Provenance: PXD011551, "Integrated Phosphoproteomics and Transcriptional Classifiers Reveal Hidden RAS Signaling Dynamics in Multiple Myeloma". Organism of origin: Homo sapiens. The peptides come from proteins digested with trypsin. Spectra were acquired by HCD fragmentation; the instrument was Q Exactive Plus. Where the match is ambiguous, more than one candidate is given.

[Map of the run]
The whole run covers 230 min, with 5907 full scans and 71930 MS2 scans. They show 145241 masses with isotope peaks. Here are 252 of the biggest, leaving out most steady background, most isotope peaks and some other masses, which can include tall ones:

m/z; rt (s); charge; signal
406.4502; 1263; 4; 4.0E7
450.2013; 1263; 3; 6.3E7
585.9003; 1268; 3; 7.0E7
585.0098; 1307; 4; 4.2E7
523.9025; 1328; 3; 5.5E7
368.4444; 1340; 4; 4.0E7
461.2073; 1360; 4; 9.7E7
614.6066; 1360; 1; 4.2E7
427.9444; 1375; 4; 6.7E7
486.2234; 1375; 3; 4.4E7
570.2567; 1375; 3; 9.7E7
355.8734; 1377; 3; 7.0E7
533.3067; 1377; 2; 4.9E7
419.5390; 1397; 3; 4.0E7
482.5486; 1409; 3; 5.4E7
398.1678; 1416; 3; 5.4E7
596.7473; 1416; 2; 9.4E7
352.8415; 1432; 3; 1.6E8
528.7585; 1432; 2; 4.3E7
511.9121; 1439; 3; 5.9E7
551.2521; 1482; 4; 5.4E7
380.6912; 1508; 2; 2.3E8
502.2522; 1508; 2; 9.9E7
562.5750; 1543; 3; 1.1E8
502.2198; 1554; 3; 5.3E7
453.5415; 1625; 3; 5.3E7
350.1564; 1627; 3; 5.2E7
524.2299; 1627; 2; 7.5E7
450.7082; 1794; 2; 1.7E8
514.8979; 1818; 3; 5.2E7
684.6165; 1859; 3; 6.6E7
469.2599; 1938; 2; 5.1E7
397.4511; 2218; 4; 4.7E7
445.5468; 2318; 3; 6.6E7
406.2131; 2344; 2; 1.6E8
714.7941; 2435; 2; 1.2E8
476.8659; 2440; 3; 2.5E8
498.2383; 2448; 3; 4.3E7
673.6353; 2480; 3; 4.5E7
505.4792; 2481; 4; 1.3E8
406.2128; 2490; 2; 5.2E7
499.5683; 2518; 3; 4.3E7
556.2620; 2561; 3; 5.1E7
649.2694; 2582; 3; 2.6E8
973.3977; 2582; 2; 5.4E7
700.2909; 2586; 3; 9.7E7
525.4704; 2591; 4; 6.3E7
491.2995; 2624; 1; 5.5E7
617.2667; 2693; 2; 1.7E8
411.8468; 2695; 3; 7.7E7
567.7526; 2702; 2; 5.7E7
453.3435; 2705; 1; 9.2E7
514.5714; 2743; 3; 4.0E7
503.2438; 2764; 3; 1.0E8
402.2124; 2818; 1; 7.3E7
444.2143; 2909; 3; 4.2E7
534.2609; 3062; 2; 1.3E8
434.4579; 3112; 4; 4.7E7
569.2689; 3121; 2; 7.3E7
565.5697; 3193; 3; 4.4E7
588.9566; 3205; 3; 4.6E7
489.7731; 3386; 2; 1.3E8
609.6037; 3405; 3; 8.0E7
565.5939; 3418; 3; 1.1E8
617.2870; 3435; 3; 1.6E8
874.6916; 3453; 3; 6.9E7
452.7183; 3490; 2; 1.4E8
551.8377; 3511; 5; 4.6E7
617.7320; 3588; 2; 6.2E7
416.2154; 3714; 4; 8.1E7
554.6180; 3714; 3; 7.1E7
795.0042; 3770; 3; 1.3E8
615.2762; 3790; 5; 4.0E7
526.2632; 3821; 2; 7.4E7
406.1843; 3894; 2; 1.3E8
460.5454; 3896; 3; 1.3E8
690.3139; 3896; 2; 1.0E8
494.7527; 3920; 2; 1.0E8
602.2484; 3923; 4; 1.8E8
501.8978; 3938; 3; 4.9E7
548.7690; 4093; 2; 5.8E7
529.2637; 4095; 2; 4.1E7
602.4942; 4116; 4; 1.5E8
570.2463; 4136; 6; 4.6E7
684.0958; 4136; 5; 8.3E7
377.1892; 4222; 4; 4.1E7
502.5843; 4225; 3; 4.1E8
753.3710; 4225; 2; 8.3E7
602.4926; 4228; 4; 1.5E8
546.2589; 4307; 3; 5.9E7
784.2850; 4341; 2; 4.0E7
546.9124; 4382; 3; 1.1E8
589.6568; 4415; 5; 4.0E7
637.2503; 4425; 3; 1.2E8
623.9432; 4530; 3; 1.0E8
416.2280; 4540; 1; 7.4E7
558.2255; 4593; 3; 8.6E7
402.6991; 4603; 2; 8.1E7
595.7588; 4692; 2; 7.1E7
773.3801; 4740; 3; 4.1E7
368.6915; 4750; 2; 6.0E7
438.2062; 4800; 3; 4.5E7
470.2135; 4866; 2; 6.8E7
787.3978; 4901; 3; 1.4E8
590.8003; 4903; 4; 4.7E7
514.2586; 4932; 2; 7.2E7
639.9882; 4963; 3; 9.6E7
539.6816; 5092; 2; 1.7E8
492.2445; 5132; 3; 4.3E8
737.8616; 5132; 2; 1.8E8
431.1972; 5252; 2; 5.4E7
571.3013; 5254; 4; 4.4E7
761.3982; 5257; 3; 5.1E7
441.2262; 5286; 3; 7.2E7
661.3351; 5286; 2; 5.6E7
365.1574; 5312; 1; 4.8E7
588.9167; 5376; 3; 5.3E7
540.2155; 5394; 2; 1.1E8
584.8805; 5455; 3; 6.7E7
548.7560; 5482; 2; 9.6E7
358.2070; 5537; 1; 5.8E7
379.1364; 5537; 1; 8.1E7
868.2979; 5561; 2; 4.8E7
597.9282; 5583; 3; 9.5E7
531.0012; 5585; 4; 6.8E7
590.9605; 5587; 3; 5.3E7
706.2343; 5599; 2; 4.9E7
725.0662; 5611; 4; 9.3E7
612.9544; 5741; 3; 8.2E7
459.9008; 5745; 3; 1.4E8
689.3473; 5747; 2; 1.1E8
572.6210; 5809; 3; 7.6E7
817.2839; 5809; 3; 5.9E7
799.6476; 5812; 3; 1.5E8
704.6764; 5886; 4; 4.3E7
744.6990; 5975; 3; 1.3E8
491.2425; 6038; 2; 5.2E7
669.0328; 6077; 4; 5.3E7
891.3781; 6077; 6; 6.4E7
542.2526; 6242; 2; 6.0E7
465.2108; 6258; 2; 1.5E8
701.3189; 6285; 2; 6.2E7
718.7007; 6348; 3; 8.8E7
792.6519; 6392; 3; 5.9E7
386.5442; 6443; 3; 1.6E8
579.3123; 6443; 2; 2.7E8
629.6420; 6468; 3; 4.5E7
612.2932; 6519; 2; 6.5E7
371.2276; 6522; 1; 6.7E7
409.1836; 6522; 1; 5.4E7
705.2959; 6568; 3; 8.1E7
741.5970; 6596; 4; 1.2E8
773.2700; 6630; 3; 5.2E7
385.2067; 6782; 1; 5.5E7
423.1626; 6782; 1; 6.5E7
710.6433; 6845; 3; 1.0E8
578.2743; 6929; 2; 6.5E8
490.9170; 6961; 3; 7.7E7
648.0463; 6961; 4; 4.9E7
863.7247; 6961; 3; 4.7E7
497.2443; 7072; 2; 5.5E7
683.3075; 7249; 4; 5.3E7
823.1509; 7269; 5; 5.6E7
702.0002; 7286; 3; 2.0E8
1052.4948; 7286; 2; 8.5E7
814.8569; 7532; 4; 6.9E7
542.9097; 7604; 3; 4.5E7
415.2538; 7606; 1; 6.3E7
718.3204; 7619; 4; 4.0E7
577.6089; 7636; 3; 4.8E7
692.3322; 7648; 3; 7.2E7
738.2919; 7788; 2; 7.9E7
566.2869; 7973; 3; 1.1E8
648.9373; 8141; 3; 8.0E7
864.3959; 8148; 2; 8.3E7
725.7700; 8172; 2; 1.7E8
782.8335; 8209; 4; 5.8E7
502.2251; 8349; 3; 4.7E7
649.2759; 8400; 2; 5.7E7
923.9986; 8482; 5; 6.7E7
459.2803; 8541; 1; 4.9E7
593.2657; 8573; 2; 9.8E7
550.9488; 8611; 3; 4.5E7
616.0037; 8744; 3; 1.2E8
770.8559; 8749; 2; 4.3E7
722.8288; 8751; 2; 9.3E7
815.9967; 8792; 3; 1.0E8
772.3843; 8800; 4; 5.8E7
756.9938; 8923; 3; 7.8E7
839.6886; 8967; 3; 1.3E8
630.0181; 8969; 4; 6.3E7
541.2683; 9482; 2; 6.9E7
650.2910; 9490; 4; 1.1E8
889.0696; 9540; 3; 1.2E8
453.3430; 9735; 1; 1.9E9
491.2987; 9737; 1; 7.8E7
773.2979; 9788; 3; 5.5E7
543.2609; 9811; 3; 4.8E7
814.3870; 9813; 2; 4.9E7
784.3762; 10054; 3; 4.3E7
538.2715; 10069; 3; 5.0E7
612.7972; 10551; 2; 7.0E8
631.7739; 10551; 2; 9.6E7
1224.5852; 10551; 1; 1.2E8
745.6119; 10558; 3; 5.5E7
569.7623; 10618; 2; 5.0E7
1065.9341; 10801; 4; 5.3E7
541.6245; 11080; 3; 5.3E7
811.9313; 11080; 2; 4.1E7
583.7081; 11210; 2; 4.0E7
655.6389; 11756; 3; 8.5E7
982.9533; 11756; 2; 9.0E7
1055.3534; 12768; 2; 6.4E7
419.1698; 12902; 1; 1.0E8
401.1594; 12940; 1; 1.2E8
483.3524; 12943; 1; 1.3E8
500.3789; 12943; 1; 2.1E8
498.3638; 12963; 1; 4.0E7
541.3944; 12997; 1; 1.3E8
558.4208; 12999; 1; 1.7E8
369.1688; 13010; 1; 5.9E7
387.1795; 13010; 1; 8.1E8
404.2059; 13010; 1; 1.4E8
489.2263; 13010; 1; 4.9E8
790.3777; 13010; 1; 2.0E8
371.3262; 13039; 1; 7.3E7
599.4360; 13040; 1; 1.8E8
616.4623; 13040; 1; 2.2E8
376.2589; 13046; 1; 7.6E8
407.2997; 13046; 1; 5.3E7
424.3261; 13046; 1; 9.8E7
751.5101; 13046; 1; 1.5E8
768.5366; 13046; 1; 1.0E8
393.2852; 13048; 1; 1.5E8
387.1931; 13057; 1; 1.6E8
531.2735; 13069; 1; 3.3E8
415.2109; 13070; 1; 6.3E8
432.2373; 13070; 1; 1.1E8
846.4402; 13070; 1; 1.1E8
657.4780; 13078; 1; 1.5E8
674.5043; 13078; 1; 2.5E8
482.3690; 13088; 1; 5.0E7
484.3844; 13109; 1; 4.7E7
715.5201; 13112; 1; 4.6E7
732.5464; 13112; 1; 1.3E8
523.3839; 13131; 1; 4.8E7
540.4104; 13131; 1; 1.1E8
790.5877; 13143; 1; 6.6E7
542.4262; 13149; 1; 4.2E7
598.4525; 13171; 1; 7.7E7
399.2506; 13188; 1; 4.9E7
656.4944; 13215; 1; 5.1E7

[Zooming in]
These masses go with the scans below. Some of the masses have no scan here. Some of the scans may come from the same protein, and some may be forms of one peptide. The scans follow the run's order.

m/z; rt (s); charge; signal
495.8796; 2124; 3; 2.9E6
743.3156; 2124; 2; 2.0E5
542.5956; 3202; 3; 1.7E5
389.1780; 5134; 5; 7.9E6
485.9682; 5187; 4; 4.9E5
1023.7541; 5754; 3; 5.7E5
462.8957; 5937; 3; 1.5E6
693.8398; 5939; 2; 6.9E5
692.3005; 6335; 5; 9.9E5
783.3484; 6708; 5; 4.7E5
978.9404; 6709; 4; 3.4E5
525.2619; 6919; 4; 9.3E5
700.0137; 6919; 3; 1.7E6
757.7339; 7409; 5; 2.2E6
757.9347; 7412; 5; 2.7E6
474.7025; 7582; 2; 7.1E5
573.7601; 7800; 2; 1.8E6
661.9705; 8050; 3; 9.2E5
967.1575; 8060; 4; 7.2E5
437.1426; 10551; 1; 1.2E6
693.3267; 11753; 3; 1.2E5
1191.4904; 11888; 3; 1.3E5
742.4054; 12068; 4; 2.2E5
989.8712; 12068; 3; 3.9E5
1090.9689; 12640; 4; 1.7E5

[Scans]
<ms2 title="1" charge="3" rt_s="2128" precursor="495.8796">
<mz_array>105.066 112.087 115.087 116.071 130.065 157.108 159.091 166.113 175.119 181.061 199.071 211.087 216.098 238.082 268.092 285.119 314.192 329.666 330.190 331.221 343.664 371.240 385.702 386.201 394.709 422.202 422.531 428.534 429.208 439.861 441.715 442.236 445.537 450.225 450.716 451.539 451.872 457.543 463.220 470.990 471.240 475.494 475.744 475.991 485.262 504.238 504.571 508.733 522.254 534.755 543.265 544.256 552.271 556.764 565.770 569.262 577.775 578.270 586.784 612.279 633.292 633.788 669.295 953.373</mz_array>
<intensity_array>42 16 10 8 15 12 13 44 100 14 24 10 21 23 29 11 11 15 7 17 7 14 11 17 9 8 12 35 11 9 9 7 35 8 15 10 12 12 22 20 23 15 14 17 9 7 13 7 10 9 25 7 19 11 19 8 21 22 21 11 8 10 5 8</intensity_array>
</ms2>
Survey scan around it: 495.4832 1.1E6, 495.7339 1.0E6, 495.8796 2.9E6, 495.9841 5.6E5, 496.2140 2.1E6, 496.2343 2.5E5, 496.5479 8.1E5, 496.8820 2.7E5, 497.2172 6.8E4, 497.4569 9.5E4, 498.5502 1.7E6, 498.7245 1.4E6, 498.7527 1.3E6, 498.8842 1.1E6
Fragment ions: 175.119 -> y1, 331.221 -> y2, 166.113 -> y2 2+, 330.190 -> y5 2+, 394.709 -> y6 2+, 552.271 -> y8 2+, 216.098 -> b2, 157.108 -> y1-H2O, 314.192 -> y2-NH3, 485.262 -> y4-H2O, 385.702 -> y6-H2O 2+, 386.201 -> y6-NH3 2+, 450.225 -> y7-H2O 2+, 450.716 -> y7-NH3 2+, 543.265 -> y8-H2O 2+, 586.784 -> y9-H3PO4 2+, 199.071 -> b2-NH3, 285.119 -> b3-H3PO4, 463.220 -> parent-H3PO4 3+, 112.087 -> imm(R-NH3), 159.091 -> imm(W)
Rank 1: SQS[+79.9663]WEERGDRR [very strong, 99%]
From: GRB10-interacting GYF protein 2 (GIGYF2, Q6Y7W6)

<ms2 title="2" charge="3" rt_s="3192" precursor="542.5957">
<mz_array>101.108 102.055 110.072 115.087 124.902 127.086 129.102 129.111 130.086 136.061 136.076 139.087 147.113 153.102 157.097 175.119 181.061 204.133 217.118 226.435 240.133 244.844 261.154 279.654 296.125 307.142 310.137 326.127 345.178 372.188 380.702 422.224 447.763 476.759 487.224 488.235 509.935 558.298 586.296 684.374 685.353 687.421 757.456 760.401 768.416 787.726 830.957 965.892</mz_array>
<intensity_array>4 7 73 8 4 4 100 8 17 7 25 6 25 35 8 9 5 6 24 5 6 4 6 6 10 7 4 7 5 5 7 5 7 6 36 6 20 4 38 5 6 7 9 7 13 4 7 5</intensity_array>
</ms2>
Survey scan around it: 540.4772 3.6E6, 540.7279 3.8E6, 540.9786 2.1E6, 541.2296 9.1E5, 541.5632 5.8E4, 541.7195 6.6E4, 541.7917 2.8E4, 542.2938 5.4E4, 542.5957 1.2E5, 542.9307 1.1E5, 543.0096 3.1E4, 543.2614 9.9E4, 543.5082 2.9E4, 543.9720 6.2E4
Fragment ions: 147.113 -> y1, 307.142 -> y2, 760.401 -> y6, 380.702 -> y6 2+, 487.224 -> b4, 586.296 -> b5, 685.353 -> b6, 129.102 -> y1-H2O, 130.086 -> y1-NH3, 372.188 -> y6-NH3 2+, 422.224 -> y7-H3PO4 2+, 558.298 -> a5, 509.935 -> parent-H3PO4 3+, 101.108 -> imm(K), 102.055 -> imm(E)
Rank 1: SRNEVVT[+79.9663]PEKVC[+57.0215]K [strong, 95%]
From: BRCA1-associated RING domain protein 1 (BARD1, Q99728)

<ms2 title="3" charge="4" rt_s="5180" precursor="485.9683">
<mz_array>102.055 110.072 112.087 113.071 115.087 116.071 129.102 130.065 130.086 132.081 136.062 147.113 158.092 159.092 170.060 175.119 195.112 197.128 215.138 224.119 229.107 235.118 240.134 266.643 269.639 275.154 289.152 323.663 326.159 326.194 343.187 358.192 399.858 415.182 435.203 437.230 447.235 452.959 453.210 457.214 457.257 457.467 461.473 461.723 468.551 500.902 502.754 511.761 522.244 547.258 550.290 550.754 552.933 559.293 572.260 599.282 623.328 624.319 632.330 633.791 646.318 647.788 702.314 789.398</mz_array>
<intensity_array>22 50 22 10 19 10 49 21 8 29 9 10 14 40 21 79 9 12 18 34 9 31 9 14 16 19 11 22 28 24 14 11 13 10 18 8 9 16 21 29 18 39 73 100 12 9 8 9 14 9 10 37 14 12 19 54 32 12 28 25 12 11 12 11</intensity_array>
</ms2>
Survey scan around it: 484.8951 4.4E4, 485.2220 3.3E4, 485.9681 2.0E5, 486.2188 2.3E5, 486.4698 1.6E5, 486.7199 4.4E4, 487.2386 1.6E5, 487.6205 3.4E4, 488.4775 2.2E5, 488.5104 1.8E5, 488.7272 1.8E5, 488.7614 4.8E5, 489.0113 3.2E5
Fragment ions: 175.119 -> y1, 435.203 -> y3, 572.260 -> y4, 522.244 -> y7 2+, 550.754 -> y8 2+, 599.282 -> y9 2+, 399.858 -> y9 3+, 343.187 -> b2, 289.152 -> b4 2+, 158.092 -> y1-NH3, 633.791 -> y10-H3PO4 2+, 326.159 -> b2-NH3, 559.293 -> b4-H2O, 646.318 -> b5-H3PO4, 323.663 -> b5-H3PO4 2+, 461.473 -> parent-H3PO4 4+, 102.055 -> imm(E), 110.072 -> imm(H), 112.087 -> imm(R-NH3), 159.092 -> imm(W), 461.723 -> parent-H3PO4 4+ isotope
Rank 1: WRPHS[+79.9663]PGWREHMER [very strong, 99%]
From: a variant or close relative of GRB10-interacting GYF protein 2 (GIGYF2, Q6Y7W6)

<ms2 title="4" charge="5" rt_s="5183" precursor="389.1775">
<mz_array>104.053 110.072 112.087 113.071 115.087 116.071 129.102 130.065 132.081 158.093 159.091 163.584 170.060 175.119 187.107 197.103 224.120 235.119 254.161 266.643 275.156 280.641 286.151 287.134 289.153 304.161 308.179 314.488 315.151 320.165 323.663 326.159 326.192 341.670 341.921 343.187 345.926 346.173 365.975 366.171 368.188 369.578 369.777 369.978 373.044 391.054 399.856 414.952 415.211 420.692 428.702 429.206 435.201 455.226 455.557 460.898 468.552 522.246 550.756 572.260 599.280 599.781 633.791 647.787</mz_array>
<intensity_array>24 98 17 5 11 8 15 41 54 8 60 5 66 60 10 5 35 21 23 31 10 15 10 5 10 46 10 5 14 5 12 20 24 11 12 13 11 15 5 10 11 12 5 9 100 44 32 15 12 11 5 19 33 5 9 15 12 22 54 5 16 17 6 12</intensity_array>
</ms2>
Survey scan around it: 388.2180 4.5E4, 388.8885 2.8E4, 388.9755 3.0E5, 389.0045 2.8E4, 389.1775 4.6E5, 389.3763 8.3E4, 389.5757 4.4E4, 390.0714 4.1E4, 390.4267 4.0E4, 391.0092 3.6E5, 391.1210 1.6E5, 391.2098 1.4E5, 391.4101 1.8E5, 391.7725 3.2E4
Fragment ions: 175.119 -> y1, 304.161 -> y2, 435.201 -> y3, 572.260 -> y4, 429.206 -> y6 2+, 522.246 -> y7 2+, 550.756 -> y8 2+, 599.280 -> y9 2+, 399.856 -> y9 3+, 343.187 -> b2, 289.153 -> b4 2+, 158.093 -> y1-NH3, 286.151 -> y2-H2O, 287.134 -> y2-NH3, 420.692 -> y6-NH3 2+, 633.791 -> y10-H3PO4 2+, 326.159 -> b2-NH3, 163.584 -> b2-NH3 2+, 280.641 -> b4-NH3 2+, 323.663 -> b5-H3PO4 2+, 235.119 -> int. PH, 254.161 -> int. RP, 104.053 -> imm(M), 110.072 -> imm(H), 112.087 -> imm(R-NH3), 159.091 -> imm(W), 599.781 -> y9 2+ isotope
Rank 1: WRPHS[+79.9663]PGWREHMER picked at isotope +1 [very strong, 99%]
From: a variant or close relative of GRB10-interacting GYF protein 2 (GIGYF2, Q6Y7W6)

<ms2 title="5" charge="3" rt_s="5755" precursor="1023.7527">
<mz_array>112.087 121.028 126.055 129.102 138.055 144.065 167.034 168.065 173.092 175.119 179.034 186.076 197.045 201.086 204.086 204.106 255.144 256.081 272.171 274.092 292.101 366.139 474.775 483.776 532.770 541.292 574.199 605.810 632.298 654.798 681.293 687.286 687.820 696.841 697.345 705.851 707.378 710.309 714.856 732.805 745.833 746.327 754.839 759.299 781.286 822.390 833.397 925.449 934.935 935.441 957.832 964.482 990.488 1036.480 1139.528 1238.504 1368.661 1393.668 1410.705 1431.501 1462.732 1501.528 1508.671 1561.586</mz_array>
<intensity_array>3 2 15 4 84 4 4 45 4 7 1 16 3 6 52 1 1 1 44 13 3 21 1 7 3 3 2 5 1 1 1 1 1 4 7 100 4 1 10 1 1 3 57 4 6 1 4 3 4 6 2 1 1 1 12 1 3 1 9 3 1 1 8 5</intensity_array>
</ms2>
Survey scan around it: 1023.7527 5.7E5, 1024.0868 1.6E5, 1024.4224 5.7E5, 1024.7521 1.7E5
Fragment ions: none made
Rank 1: none found

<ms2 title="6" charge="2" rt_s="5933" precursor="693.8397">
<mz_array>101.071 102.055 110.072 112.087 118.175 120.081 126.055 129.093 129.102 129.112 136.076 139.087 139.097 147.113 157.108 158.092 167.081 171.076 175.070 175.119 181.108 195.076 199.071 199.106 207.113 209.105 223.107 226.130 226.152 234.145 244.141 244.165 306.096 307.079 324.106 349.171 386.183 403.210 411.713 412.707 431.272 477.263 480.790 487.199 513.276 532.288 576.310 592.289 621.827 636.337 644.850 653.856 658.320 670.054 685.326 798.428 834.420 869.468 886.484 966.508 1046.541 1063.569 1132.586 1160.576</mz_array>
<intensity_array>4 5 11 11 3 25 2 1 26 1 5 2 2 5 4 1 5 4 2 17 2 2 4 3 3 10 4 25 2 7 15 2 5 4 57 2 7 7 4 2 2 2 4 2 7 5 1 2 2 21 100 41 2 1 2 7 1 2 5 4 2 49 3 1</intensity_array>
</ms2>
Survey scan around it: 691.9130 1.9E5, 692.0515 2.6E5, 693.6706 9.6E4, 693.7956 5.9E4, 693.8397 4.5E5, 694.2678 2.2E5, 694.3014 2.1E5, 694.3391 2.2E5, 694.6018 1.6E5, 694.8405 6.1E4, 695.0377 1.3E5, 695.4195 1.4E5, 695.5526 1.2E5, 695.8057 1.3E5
Fragment ions: 175.119 -> y1, 403.210 -> y3, 798.428 -> y7, 869.468 -> y8, 966.508 -> y9, 1063.569 -> y10, 532.288 -> y10 2+, 324.106 -> b2, 157.108 -> y1-H2O, 158.092 -> y1-NH3, 386.183 -> y3-NH3, 1046.541 -> y10-NH3, 1132.586 -> y11-H3PO4, 226.130 -> b2-H3PO4, 306.096 -> b2-H2O, 307.079 -> b2-NH3, 886.484 -> b9-H3PO4, 129.112 -> a1, 644.850 -> parent-H3PO4 2+, 685.326 -> parent-NH3 2+, 101.071 -> imm(Q), 112.087 -> imm(R-NH3)
Rank 1: RS[+79.9663]PPAPGLQPMR [very strong, 99%]
From: Fos-related antigen 2 (FOSL2, P15408)

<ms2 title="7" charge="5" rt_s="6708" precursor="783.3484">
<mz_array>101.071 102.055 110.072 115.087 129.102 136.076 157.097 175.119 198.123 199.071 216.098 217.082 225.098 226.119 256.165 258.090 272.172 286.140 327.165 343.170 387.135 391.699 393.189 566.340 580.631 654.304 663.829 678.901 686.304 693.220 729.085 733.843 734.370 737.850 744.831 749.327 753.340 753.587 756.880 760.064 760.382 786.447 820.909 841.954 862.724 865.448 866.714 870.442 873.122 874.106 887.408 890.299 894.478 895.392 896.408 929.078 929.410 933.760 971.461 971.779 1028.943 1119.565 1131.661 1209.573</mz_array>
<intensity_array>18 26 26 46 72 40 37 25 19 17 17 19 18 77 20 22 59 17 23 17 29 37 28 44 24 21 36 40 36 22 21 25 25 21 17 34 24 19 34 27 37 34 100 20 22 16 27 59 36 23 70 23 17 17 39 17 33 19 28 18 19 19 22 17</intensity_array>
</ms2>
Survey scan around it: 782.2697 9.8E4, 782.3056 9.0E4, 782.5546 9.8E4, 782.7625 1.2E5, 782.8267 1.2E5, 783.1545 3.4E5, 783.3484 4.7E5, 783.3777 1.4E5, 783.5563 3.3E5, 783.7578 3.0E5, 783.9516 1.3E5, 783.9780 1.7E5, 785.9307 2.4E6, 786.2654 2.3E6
Fragment ions: 865.448 -> y7, 1209.573 -> y10, 737.850 -> y12 2+, 887.408 -> y15 2+, 157.097 -> b2, 256.165 -> b3, 929.410 -> y16-NH3 2+, 654.304 -> b7-H2O, 129.102 -> a2, 101.071 -> imm(Q), 102.055 -> imm(E), 110.072 -> imm(H)
Rank 1: VGVEASEET[+79.9663]PQTSSSSARPGTPSDHQSQEASQFERK picked at isotope +1 [very weak, 15%]; or VGVEAS[+79.9663]EETPQTSSSSARPGTPSDHQSQEASQFERK picked at isotope +1 [very weak, 10%]; or VGVEASEETPQ[+0.9840]TSSSSARPGT[+79.9663]PSDHQSQEASQFERK [very weak, 5%]; or VGVEASEETPQTS[+79.9663]SSSARPGTPSDHQSQEASQFERK picked at isotope +1 [very weak, 5%]
From: GRB10-interacting GYF protein 2 (GIGYF2, Q6Y7W6), if the peptide is right

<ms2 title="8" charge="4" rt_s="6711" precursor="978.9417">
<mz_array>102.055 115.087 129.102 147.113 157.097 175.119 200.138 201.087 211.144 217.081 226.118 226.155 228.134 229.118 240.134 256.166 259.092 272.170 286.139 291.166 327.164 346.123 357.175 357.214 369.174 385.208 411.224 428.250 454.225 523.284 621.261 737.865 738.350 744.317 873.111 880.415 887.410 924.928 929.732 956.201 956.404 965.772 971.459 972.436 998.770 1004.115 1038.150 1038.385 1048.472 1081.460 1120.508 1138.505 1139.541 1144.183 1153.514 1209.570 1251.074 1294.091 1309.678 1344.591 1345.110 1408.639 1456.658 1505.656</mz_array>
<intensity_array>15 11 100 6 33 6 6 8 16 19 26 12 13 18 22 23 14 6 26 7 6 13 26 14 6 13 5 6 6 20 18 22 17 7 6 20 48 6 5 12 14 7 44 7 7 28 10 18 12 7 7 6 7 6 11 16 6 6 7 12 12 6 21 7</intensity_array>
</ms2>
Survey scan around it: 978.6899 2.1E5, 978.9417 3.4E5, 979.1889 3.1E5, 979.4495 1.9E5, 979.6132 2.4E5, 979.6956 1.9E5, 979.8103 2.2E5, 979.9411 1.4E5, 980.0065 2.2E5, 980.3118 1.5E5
Fragment ions: 147.113 -> y1, 887.410 -> y15 2+, 1505.656 -> y27 2+, 1004.115 -> y27 3+, 157.097 -> b2, 256.166 -> b3, 385.208 -> b4, 129.102 -> a2, 357.214 -> a4, 286.139 -> int. GVE, 327.164 -> int. TPQ, 346.123 -> int. SEE, 357.175 -> int. GVEA, 102.055 -> imm(E)
Rank 1: VGVEASEETPQTSSSSARPGT[+79.9663]PSDHQSQEASQFERK picked at isotope +1 [very weak, 15%]; or VGVEASEETPQTS[+79.9663]SSSARPGTPSDHQSQEASQFERK picked at isotope +1 [very weak, 10%]; or VGVEASEET[+79.9663]PQTSSSSARPGTPSDHQSQEASQFERK picked at isotope +1 [very weak, 10%]; or VGVEASEETPQTSS[+79.9663]SSARPGTPSDHQSQEASQFERK picked at isotope +1 [very weak, 5%]
The site of the modification is ambiguous.
From: GRB10-interacting GYF protein 2 (GIGYF2, Q6Y7W6), if the peptide is right

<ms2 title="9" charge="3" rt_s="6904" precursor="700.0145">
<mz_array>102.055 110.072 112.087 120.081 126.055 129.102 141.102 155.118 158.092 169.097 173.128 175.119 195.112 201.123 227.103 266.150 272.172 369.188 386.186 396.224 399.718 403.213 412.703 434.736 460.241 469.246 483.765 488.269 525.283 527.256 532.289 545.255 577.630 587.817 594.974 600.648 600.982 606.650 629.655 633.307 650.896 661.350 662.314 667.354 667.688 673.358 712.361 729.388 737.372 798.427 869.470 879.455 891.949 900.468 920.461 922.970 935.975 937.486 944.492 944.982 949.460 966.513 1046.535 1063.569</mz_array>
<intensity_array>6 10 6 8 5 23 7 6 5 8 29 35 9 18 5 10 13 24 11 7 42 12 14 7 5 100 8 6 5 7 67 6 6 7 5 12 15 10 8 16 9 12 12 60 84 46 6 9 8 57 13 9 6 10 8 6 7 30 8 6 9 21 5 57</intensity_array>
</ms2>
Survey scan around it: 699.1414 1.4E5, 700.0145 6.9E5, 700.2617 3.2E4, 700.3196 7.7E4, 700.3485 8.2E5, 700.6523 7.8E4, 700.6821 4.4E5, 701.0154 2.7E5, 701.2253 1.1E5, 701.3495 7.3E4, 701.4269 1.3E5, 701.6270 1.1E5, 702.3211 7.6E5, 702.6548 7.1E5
Relative to scan 6, this peptide measures about 711.36 Da heavier. The peaks in common include scan 6's y1, y3, y7, y8, y9, y10 and y10 2+.
Fragment ions: 175.119 -> y1, 403.213 -> y3, 798.427 -> y7, 399.718 -> y7 2+, 869.470 -> y8, 966.513 -> y9, 483.765 -> y9 2+, 1063.569 -> y10, 532.289 -> y10 2+, 949.460 -> y16 2+, 633.307 -> y16 3+, 662.314 -> y17 3+, 201.123 -> b2, 712.361 -> b6, 434.736 -> b7 2+, 158.092 -> y1-NH3, 386.186 -> y3-NH3, 1046.535 -> y10-NH3, 900.468 -> y16-H3PO4 2+, 937.486 -> b8-H3PO4, 469.246 -> b8-H3PO4 2+, 173.128 -> a2, 667.354 -> parent-H3PO4 3+, 141.102 -> int. PA-CO, 169.097 -> int. PA, 195.112 -> int. PP, 227.103 -> int. PE, 266.150 -> int. PPA, 396.224 -> int. PGLQ, 102.055 -> imm(E), 112.087 -> imm(R-NH3), 667.688 -> parent-H3PO4 3+ isotope
Rank 1: ISPEERRS[+79.9663]PPAPGLQPMR [very strong, 99%]
From: Fos-related antigen 2 (FOSL2, P15408)

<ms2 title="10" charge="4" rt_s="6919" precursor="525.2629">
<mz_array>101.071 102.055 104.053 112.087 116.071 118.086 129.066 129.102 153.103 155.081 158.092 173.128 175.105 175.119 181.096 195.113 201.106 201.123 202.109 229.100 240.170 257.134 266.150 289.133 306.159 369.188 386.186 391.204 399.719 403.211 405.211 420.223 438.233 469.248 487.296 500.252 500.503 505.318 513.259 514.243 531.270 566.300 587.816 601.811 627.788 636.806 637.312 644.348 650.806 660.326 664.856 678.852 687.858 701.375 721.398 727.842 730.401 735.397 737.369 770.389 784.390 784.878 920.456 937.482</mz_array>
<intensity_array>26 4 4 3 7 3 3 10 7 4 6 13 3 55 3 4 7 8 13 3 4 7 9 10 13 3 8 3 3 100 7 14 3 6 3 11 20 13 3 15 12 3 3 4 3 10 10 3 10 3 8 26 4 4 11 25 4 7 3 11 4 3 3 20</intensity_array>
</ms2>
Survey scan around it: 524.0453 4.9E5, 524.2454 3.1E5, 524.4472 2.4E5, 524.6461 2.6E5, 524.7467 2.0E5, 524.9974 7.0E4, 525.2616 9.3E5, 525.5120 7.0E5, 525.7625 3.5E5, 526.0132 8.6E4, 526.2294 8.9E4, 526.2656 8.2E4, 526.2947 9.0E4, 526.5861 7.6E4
Same neutral mass as scan 9, at another charge and at about the same time. Recurring here: that scan's b2, y1, y3 and y7 2+.
Fragment ions: 175.119 -> y1, 306.159 -> y2, 403.211 -> y3, 202.109 -> y3 2+, 531.270 -> y4, 644.348 -> y5, 701.375 -> y6, 399.719 -> y7 2+, 201.123 -> b2, 650.806 -> b11 2+, 727.842 -> b13 2+, 784.390 -> b14 2+, 158.092 -> y1-NH3, 289.133 -> y2-NH3, 386.186 -> y3-NH3, 513.259 -> y4-H2O, 514.243 -> y4-NH3, 391.204 -> y7-NH3 2+, 937.482 -> b8-H3PO4, 469.248 -> b8-H3PO4 2+, 566.300 -> b10-H3PO4 2+, 601.811 -> b11-H3PO4 2+, 678.852 -> b13-H3PO4 2+, 735.397 -> b14-H3PO4 2+, 173.128 -> a2, 155.081 -> int. PG, 195.113 -> int. PP, 201.106 -> int. PM-CO, 229.100 -> int. PM, 266.150 -> int. PPA, 420.223 -> int. PPAPG, 101.071 -> imm(Q), 102.055 -> imm(E), 104.053 -> imm(M), 112.087 -> imm(R-NH3)
Rank 1: ISPEERRS[+79.9663]PPAPGLQPMR [strong, 85%]; or IS[+79.9663]PEERRSPPAPGLQPMR [very weak, 10%]
The site of the modification is ambiguous.
From: Fos-related antigen 2 (FOSL2, P15408)

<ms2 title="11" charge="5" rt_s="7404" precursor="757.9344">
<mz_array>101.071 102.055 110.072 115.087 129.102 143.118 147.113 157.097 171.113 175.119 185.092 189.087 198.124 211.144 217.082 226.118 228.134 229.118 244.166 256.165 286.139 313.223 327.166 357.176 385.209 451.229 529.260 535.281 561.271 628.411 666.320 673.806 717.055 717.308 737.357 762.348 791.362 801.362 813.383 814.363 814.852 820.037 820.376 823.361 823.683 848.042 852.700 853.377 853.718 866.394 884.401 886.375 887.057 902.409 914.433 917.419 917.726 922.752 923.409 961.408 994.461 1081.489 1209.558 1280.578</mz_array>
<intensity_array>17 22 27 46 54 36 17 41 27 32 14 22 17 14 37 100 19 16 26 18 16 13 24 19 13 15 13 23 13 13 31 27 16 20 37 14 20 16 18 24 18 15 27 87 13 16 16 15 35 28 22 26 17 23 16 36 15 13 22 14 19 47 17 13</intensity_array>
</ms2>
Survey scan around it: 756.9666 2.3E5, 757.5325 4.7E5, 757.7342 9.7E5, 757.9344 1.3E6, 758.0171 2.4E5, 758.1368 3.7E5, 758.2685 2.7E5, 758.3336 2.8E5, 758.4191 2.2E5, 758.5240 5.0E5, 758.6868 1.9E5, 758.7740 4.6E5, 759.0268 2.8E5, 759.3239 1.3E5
Fragment ions: 175.119 -> y1, 451.229 -> y3, 226.118 -> y3 2+, 666.320 -> y5, 737.357 -> y6, 866.394 -> y7, 994.461 -> y8, 1081.489 -> y9, 1209.558 -> y10, 673.806 -> y11 2+, 823.361 -> y14 2+, 852.700 -> y23 3+, 886.375 -> y24 3+, 961.408 -> y26 3+, 157.097 -> b2, 256.165 -> b3, 385.209 -> b4, 801.362 -> b8, 902.409 -> b9, 561.271 -> y4-H2O, 814.363 -> y14-H2O 2+, 814.852 -> y14-NH3 2+, 884.401 -> b9-H2O, 129.102 -> a2, 185.092 -> int. PS, 189.087 -> int. SE-CO, 217.082 -> int. SE, 229.118 -> int. VE, 286.139 -> int. GVE, 327.166 -> int. TPQ, 357.176 -> int. GVEA, 101.071 -> imm(Q), 102.055 -> imm(E), 110.072 -> imm(H)
Rank 1: VGVEASEETPQTS[+79.9663]SSSARPGTPSDHQSQEASQFER picked at isotope +2 [very weak, 20%]; or VGVEASEETPQTSSSSARPGT[+79.9663]PSDHQSQEASQFER picked at isotope +2 [very weak, 20%]; or VGVEASEETPQTSS[+79.9663]SSARPGTPSDHQSQEASQFER picked at isotope +2 [very weak, 15%]; or VGVEASEETPQTSSS[+79.9663]SARPGTPSDHQSQEASQFER picked at isotope +2 [very weak, 15%]
The site of the modification is ambiguous.
From: GRB10-interacting GYF protein 2 (GIGYF2, Q6Y7W6), if the peptide is right

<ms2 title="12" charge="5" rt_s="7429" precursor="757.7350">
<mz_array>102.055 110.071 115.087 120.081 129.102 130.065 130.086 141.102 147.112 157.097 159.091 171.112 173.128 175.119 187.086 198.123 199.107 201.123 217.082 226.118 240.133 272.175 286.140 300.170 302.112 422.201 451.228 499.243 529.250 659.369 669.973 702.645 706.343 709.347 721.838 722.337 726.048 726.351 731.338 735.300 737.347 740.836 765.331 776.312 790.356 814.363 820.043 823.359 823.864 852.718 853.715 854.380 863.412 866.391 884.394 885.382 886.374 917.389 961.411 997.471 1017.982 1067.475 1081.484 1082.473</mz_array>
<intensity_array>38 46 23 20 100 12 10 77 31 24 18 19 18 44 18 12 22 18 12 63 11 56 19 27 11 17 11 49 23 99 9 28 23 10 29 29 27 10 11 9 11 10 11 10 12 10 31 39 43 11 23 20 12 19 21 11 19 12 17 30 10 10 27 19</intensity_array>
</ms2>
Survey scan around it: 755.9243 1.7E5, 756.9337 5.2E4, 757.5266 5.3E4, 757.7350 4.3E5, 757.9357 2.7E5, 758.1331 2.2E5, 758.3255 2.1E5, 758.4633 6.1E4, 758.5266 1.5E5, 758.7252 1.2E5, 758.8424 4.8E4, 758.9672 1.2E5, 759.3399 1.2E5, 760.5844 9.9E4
Fragment ions: 175.119 -> y1, 451.228 -> y3, 226.118 -> y3 2+, 737.347 -> y6, 866.391 -> y7, 1081.484 -> y9, 823.359 -> y14 2+, 157.097 -> b2, 814.363 -> y14-H2O 2+, 884.394 -> b9-H3PO4, 129.102 -> a2, 286.140 -> int. GVE, 102.055 -> imm(E), 110.071 -> imm(H), 120.081 -> imm(F), 823.864 -> y14 2+ isotope
Rank 1: VGVEASEET[+79.9663]PQTSSSSARPGTPSDHQSQEASQFER picked at isotope +1 [very weak, 10%]; or VGVEAS[+79.9663]EETPQTSSSSARPGTPSDHQSQEASQFER picked at isotope +1 [very weak, 10%]; or VGVEASEETPQTS[+79.9663]SSSARPGTPSDHQSQEASQFER picked at isotope +1 [very weak, 10%]; or VGVEASEETPQTSSSSARPGT[+79.9663]PSDHQSQEASQFER picked at isotope +1 [very weak, 5%]
The site of the modification is ambiguous.
From: GRB10-interacting GYF protein 2 (GIGYF2, Q6Y7W6), if the peptide is right

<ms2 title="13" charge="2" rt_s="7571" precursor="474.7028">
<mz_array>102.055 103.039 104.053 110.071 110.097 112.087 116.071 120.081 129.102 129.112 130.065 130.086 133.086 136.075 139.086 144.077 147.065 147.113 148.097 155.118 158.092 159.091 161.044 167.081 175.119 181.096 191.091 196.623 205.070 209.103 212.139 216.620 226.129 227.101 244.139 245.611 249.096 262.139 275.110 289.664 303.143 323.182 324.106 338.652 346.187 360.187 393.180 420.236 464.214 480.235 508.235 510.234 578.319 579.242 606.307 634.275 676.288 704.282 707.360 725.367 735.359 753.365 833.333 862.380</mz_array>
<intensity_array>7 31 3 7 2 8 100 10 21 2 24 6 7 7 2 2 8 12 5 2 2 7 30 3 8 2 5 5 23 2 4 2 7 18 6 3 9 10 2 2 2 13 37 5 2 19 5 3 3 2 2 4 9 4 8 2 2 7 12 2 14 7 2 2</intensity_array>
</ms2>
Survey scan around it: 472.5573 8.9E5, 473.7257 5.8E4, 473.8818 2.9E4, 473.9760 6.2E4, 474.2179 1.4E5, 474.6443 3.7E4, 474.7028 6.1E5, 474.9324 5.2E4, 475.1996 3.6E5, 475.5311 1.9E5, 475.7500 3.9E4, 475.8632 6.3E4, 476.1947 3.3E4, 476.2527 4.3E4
Fragment ions: 116.071 -> y1, 324.106 -> b2, 704.282 -> b5, 833.333 -> b6, 227.101 -> y2-H2O, 510.234 -> y4-H2O, 226.129 -> b2-H3PO4, 323.182 -> b3-H3PO4, 420.236 -> b4-H3PO4, 606.307 -> b5-H3PO4, 735.359 -> b6-H3PO4, 129.112 -> a1, 102.055 -> imm(E), 112.087 -> imm(R-NH3), 159.091 -> imm(W)
Rank 1: RS[+79.9663]PPWEP [very strong, 99%]
From: Set1/Ash2 histone methyltransferase complex subunit ASH2 (ASH2L, Q9UBL3)

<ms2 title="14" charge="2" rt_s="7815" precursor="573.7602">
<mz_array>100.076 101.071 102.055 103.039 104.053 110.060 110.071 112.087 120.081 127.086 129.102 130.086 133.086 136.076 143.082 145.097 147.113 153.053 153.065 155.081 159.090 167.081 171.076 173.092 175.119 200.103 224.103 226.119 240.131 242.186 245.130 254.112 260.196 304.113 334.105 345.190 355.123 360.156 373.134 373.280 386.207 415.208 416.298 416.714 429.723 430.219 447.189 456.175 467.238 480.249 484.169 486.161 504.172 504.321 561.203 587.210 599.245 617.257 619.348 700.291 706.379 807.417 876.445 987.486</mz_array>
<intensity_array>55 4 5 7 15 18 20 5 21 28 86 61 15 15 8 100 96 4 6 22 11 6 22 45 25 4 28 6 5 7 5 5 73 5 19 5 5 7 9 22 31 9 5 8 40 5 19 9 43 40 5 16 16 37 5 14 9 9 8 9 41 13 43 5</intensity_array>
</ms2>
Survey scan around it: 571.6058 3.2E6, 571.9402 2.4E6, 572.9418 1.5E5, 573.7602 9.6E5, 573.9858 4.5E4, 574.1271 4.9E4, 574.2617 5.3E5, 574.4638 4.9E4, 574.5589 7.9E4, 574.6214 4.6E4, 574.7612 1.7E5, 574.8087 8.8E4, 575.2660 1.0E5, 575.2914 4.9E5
Fragment ions: 147.113 -> y1, 260.196 -> y2, 373.280 -> y3, 504.321 -> y4, 619.348 -> y5, 706.379 -> y6, 173.092 -> b2, 129.102 -> y1-H2O, 130.086 -> y1-NH3, 242.186 -> y2-H2O, 876.445 -> y8-H3PO4, 155.081 -> b2-H2O, 145.097 -> a2, 245.130 -> int. ML, 304.113 -> int. TSD, 334.105 -> int. SDM, 360.156 -> int. DML, 447.189 -> int. SDML, 104.053 -> imm(M)
Rank 1: ATS[+79.9663]TSDMLLK [strong, 95%]
From: Pre-mRNA-splicing factor RBM22 (RBM22, Q9NW64)

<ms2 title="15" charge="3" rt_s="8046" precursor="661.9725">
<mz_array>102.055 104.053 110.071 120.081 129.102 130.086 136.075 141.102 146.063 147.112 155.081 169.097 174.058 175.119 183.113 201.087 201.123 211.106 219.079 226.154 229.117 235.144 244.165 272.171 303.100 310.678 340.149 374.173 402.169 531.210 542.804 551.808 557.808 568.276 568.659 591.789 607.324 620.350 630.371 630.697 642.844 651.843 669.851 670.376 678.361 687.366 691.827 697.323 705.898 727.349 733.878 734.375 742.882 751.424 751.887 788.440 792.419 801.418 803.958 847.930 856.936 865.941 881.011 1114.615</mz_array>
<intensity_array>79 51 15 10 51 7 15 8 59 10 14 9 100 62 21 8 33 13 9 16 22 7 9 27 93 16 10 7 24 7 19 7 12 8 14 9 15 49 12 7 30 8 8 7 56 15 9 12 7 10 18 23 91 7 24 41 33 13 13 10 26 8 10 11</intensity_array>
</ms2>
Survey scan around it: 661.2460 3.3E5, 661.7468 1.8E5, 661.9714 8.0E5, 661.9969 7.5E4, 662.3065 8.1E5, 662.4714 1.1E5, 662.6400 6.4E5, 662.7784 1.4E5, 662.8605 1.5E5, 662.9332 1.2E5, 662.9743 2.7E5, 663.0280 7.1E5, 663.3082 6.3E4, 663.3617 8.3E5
Fragment ions: 175.119 -> y1, 620.350 -> y5, 310.678 -> y5 2+, 788.440 -> y7, 591.789 -> y10 2+, 691.827 -> y12 2+, 727.349 -> y13 2+, 174.058 -> b1, 303.100 -> b2, 402.169 -> b3, 531.210 -> b4, 542.804 -> y10-H3PO4 2+, 607.324 -> y11-H3PO4 2+, 642.844 -> y12-H3PO4 2+, 678.361 -> y13-H3PO4 2+, 742.882 -> y14-H3PO4 2+, 792.419 -> y15-H3PO4 2+, 856.936 -> y16-H3PO4 2+, 146.063 -> a1, 374.173 -> a3, 141.102 -> int. PA-CO, 155.081 -> int. PG, 169.097 -> int. PA, 201.087 -> int. EA, 201.123 -> int. EV-CO, 211.106 -> int. EV-H2O, 229.117 -> int. EV, 102.055 -> imm(E), 104.053 -> imm(M), 136.075 -> imm(Y)
Rank 1: [+42.0106]-MEVEAAEARS[+79.9663]PAPGYKR [very strong, 99%]
From: Zinc finger protein 668 (ZNF668, Q96K58)

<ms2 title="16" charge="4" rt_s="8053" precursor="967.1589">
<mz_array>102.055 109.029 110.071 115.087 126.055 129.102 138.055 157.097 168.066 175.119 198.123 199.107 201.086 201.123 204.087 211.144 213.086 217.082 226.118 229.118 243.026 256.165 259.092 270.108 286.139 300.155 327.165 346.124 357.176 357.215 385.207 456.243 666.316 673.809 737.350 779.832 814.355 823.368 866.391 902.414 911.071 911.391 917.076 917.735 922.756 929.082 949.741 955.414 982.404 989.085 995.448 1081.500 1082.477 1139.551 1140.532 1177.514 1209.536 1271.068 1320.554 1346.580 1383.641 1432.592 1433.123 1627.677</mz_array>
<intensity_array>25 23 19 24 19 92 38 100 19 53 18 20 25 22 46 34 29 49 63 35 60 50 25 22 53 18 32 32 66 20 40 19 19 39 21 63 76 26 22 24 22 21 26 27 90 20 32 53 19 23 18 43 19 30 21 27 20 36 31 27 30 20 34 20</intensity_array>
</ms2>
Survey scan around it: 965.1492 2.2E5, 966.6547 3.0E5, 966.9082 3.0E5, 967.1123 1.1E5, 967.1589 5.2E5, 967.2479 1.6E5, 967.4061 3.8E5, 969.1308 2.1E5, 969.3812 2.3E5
Fragment ions: 175.119 -> y1, 226.118 -> y3 2+, 666.316 -> y5, 737.350 -> y6, 866.391 -> y7, 1081.500 -> y9, 1209.536 -> y10, 673.809 -> y11 2+, 823.368 -> y14 2+, 157.097 -> b2, 256.165 -> b3, 385.207 -> b4, 456.243 -> b5, 902.414 -> b9, 1627.677 -> y14-H2O, 814.355 -> y14-H2O 2+, 1432.592 -> y26-H3PO4 2+, 982.404 -> b19-NH3 2+, 129.102 -> a2, 357.215 -> a4, 286.139 -> int. GVE, 300.155 -> int. VEA, 327.165 -> int. TPQ, 346.124 -> int. SEE, 357.176 -> int. GVEA, 102.055 -> imm(E), 110.071 -> imm(H)
Rank 1: VGVEASEETPQTS[+79.9663]SSSARPGT[+79.9663]PSDHQSQEASQFER picked at isotope +2 [very weak, 5%]; or VGVEASEETPQTSS[+79.9663]SSARPGT[+79.9663]PSDHQSQEASQFER picked at isotope +2 [very weak, 5%]; or VGVEASEETPQTSSS[+79.9663]SARPGT[+79.9663]PSDHQSQEASQFER picked at isotope +2 [very weak, 5%]; or VGVEASEETPQTSSSSARPGT[+79.9663]PS[+79.9663]DHQSQEASQFER picked at isotope +2 [very weak, 5%]
The site of the modification is ambiguous.
From: GRB10-interacting GYF protein 2 (GIGYF2, Q6Y7W6), if the peptide is right

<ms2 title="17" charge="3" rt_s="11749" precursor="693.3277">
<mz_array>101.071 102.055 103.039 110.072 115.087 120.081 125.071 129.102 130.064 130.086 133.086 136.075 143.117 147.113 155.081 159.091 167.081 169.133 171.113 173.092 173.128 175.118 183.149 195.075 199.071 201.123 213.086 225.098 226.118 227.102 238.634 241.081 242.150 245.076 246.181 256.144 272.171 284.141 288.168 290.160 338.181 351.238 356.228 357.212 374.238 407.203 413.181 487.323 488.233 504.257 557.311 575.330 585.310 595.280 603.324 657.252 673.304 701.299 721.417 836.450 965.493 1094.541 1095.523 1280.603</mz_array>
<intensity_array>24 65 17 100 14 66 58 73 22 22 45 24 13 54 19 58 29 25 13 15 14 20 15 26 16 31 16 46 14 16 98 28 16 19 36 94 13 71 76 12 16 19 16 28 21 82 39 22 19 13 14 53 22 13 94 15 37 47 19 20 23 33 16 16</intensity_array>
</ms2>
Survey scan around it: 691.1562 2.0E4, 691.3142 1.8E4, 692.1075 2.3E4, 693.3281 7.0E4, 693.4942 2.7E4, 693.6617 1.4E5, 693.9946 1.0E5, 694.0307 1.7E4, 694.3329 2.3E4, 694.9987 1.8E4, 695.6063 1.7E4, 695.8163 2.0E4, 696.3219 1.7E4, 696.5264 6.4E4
Fragment ions: 147.113 -> y1, 246.181 -> y2, 374.238 -> y3, 487.323 -> y4, 721.417 -> y6, 836.450 -> y7, 965.493 -> y8, 1094.541 -> y9, 1280.603 -> y10, 225.098 -> b2, 338.181 -> b3, 701.299 -> b6, 129.102 -> y1-H2O, 130.086 -> y1-NH3, 356.228 -> y3-H2O, 357.212 -> y3-NH3, 407.203 -> b4-H3PO4, 504.257 -> b5-H3PO4, 603.324 -> b6-H3PO4, 673.304 -> a6, 413.181 -> int. PWE, 657.252 -> int. PWEED, 101.071 -> imm(Q), 102.055 -> imm(E), 110.072 -> imm(H), 120.081 -> imm(F), 159.091 -> imm(W)
Rank 1: HSLS[+79.9663]PVPWEEDSFLQVK [very strong, 99%]
From: Zinc finger and SCAN domain-containing protein 22 (ZSCAN22, P10073)

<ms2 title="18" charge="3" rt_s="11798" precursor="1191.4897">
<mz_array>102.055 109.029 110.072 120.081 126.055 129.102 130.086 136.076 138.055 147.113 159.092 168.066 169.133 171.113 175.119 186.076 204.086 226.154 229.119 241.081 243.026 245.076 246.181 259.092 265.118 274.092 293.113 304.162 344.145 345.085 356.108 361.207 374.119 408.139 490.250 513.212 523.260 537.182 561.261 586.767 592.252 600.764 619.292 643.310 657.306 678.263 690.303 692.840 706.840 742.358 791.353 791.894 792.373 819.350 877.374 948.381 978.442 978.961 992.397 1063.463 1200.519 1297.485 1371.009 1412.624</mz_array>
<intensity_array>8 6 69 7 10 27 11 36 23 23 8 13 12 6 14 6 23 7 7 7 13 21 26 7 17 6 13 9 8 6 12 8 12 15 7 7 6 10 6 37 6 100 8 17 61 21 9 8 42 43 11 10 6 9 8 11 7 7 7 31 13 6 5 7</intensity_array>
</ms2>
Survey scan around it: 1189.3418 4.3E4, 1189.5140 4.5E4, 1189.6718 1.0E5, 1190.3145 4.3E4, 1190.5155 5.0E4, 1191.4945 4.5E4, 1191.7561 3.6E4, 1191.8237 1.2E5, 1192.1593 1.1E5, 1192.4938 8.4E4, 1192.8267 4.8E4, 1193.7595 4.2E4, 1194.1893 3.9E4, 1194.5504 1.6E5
Fragment ions: none made
Rank 1: no peptide assigned

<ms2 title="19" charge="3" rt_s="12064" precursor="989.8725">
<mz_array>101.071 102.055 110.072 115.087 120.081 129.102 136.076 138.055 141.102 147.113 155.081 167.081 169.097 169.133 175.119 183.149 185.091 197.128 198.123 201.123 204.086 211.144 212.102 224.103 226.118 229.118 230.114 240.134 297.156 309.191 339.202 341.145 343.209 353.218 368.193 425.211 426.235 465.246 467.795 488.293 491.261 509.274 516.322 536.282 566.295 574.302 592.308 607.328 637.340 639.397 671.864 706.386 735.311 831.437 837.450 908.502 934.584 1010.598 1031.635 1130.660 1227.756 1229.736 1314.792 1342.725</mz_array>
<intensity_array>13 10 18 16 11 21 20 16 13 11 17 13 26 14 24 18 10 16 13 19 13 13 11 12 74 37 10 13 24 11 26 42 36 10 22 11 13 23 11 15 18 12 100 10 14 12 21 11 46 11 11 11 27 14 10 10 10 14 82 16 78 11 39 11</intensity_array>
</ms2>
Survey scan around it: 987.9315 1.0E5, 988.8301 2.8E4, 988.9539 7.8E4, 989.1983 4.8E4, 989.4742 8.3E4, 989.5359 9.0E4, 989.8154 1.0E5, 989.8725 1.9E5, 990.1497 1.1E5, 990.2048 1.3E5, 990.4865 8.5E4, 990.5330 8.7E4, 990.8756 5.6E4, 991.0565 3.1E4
Fragment ions: 175.119 -> y1, 639.397 -> y5, 934.584 -> y8, 467.795 -> y8 2+, 1031.635 -> y9, 516.322 -> y9 2+, 1227.756 -> y11, 1314.792 -> y12, 1010.598 -> y21 2+, 509.274 -> b5-H3PO4, 226.118 -> int. APG, 240.134 -> int. PAA, 297.156 -> int. AAPG, 339.202 -> int. PLQ, 368.193 -> int. PGAAA, 465.246 -> int. PAAPGA, 101.071 -> imm(Q), 110.072 -> imm(H)
Rank 1: TS[+79.9663]PLQTPAAPGAAAGPALSPVPPVVHLTLR picked at isotope +1 [moderate, 70%]; or TSPLQT[+79.9663]PAAPGAAAGPALSPVPPVVHLTLR picked at isotope +1 [very weak, 15%]; or T[+79.9663]SPLQTPAAPGAAAGPALSPVPPVVHLTLR picked at isotope +1 [very weak, 5%]
The site of the modification is ambiguous.
From: Apoptosis regulator Bcl-2 (BCL2, P10415)

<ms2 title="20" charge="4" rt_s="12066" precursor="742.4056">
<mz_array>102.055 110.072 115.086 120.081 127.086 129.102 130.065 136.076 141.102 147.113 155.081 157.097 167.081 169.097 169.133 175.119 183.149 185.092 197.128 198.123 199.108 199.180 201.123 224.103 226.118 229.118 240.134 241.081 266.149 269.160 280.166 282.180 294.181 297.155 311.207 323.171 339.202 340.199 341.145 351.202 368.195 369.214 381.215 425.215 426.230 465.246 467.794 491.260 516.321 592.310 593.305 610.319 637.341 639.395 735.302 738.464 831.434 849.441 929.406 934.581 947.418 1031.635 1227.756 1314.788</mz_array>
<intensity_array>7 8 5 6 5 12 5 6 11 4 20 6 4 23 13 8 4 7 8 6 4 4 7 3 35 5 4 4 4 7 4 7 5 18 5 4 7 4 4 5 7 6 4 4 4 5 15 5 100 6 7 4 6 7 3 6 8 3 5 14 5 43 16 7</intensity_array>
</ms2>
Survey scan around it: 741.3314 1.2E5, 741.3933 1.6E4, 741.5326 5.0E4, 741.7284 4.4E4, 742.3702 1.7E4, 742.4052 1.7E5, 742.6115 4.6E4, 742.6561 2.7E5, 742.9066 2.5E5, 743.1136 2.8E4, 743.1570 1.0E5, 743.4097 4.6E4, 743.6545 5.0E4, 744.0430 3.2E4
Fragment ions: 175.119 -> y1, 639.395 -> y5, 738.464 -> y6, 934.581 -> y8, 467.794 -> y8 2+, 1031.635 -> y9, 516.321 -> y9 2+, 1227.756 -> y11, 1314.788 -> y12, 947.418 -> b9, 381.215 -> b4-H3PO4, 610.319 -> b6-H3PO4, 849.441 -> b9-H3PO4, 929.406 -> b9-H2O, 127.086 -> int. PG-CO, 141.102 -> int. PA-CO, 155.081 -> int. PG, 157.097 -> int. SP-CO, 167.081 -> int. SP-H2O, 169.097 -> int. PA, 169.133 -> int. PV-CO, 185.092 -> int. SP, 197.128 -> int. PV, 199.108 -> int. TP, 201.123 -> int. LS, 226.118 -> int. APG, 240.134 -> int. PAA, 282.180 -> int. PAL, 294.181 -> int. PVP, 297.155 -> int. AAPG, 339.202 -> int. PLQ, 368.195 -> int. PGAAA, 369.214 -> int. PALS, 425.215 -> int. PGAAAG, 465.246 -> int. PAAPGA, 110.072 -> imm(H)
Rank 1: TS[+79.9663]PLQTPAAPGAAAGPALSPVPPVVHLTLR [weak, 60%]; or TSPLQT[+79.9663]PAAPGAAAGPALSPVPPVVHLTLR [very weak, 25%]; or T[+79.9663]SPLQTPAAPGAAAGPALSPVPPVVHLTLR [very weak, 5%]
The site of the modification is ambiguous.
From: Apoptosis regulator Bcl-2 (BCL2, P10415)

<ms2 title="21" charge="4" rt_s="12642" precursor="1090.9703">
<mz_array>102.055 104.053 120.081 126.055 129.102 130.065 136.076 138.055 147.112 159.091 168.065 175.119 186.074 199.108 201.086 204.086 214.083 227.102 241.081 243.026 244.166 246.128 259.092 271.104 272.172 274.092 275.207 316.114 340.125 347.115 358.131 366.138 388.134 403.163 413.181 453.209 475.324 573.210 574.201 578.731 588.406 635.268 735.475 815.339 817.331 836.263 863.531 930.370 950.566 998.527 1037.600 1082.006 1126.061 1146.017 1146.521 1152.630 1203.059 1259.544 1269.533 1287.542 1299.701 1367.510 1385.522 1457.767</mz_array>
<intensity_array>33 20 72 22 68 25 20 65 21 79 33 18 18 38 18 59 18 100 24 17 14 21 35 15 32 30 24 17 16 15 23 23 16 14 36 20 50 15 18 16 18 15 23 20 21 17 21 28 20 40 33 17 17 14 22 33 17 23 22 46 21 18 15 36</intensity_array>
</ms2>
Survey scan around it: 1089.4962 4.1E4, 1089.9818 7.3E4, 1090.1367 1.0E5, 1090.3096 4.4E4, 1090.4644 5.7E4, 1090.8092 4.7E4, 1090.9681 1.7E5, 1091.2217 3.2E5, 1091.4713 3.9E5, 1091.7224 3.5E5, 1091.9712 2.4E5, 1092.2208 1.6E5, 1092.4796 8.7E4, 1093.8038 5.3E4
Fragment ions: 147.112 -> y1, 275.207 -> y2, 475.324 -> y4, 588.406 -> y5, 735.475 -> y6, 863.531 -> y8, 950.566 -> y9, 1037.600 -> y10, 1152.630 -> y11, 1299.701 -> y12, 1457.767 -> y14, 1146.017 -> y21 2+, 1385.522 -> b13, 129.102 -> y1-H2O, 214.083 -> b3-H3PO4, 271.104 -> b4-H3PO4, 358.131 -> b5-H3PO4, 1287.542 -> b13-H3PO4, 1367.510 -> b13-H2O, 930.370 -> b17-H3PO4 2+, 316.114 -> int. EDA, 388.134 -> int. EEE, 403.163 -> int. C[+57.0215]LE, 413.181 -> int. PEW, 573.210 -> int. PEWC[+57.0215], 815.339 -> int. PEWC[+57.0215]LE, 102.055 -> imm(E), 104.053 -> imm(M), 120.081 -> imm(F), 159.091 -> imm(W), 1146.521 -> y21 2+ isotope
Rank 1: SGS[+79.9663]GSIDDDRDSLPEWC[+57.0215]LEDAEEEMGTFDSSGAFLSLKK [weak, 50%]; or S[+79.9663]GSGSIDDDRDSLPEWC[+57.0215]LEDAEEEMGTFDSSGAFLSLKK [very weak, 15%]; or SGSGS[+79.9663]IDDDRDSLPEWC[+57.0215]LEDAEEEMGTFDSSGAFLSLKK [very weak, 15%]; or SGSGSIDDDRDS[+79.9663]LPEWC[+57.0215]LEDAEEEMGTFDSSGAFLSLKK [very weak, 10%]
The site of the modification is ambiguous.
From: GRB10-interacting GYF protein 2 (GIGYF2, Q6Y7W6)

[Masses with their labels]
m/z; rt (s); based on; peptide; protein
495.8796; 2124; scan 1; SQS[+79.9663]WEERGDRR; GIGYF2
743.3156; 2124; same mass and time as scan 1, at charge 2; SQS[+79.9663]WEERGDRR; GIGYF2
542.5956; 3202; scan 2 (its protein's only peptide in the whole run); SRNEVVT[+79.9663]PEKVC[+57.0215]K; BARD1 (rests on one peptide)
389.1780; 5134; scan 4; WRPHS[+79.9663]PGWREHMER picked at isotope +1; a variant or close relative of GIGYF2
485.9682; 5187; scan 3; WRPHS[+79.9663]PGWREHMER; a variant or close relative of GIGYF2
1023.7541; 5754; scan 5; unassigned; -
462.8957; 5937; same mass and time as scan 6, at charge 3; RS[+79.9663]PPAPGLQPMR; FOSL2
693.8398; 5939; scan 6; RS[+79.9663]PPAPGLQPMR; FOSL2
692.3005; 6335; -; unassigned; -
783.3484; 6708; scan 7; VGVEASEET[+79.9663]PQTSSSSARPGTPSDHQSQEASQFERK picked at isotope +1 (only a guess); GIGYF2, if the peptide is right
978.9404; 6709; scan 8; VGVEASEETPQTSSSSARPGT[+79.9663]PSDHQSQEASQFERK picked at isotope +1 (only a guess); GIGYF2, if the peptide is right
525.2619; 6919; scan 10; ISPEERRS[+79.9663]PPAPGLQPMR (site uncertain); FOSL2
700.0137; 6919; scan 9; ISPEERRS[+79.9663]PPAPGLQPMR; FOSL2
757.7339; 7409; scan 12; VGVEASEET[+79.9663]PQTSSSSARPGTPSDHQSQEASQFER picked at isotope +1 (only a guess); GIGYF2, if the peptide is right
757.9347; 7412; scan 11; VGVEASEETPQTS[+79.9663]SSSARPGTPSDHQSQEASQFER picked at isotope +2 (only a guess); GIGYF2, if the peptide is right
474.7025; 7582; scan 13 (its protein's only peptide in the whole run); RS[+79.9663]PPWEP; ASH2L (rests on one peptide)
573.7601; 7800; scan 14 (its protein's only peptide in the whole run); ATS[+79.9663]TSDMLLK; RBM22 (rests on one peptide)
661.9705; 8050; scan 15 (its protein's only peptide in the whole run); [+42.0106]-MEVEAAEARS[+79.9663]PAPGYKR; ZNF668 (rests on one peptide)
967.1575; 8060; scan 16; VGVEASEETPQTS[+79.9663]SSSARPGT[+79.9663]PSDHQSQEASQFER picked at isotope +2 (only a guess); GIGYF2, if the peptide is right
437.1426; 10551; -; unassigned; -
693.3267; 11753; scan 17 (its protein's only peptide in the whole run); HSLS[+79.9663]PVPWEEDSFLQVK; ZSCAN22 (rests on one peptide)
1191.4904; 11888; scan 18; unassigned; -
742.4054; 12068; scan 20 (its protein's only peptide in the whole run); TS[+79.9663]PLQTPAAPGAAAGPALSPVPPVVHLTLR (site uncertain); BCL2 (rests on one peptide)
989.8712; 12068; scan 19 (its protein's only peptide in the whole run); TS[+79.9663]PLQTPAAPGAAAGPALSPVPPVVHLTLR picked at isotope +1 (site uncertain); BCL2 (rests on one peptide)
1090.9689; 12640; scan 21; SGS[+79.9663]GSIDDDRDSLPEWC[+57.0215]LEDAEEEMGTFDSSGAFLSLKK (site uncertain); GIGYF2

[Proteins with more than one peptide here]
- Scans 1, 3, 4 and 21: 3 peptides of GRB10-interacting GYF protein 2 (GIGYF2, Q6Y7W6) or of its close relatives. Scans 7, 8, 11, 12 and 16 may belong here too.
- Scans 6, 9 and 10: 2 peptides of Fos-related antigen 2 (FOSL2, P15408). These scans cover residues 193-210 of its 326 residues.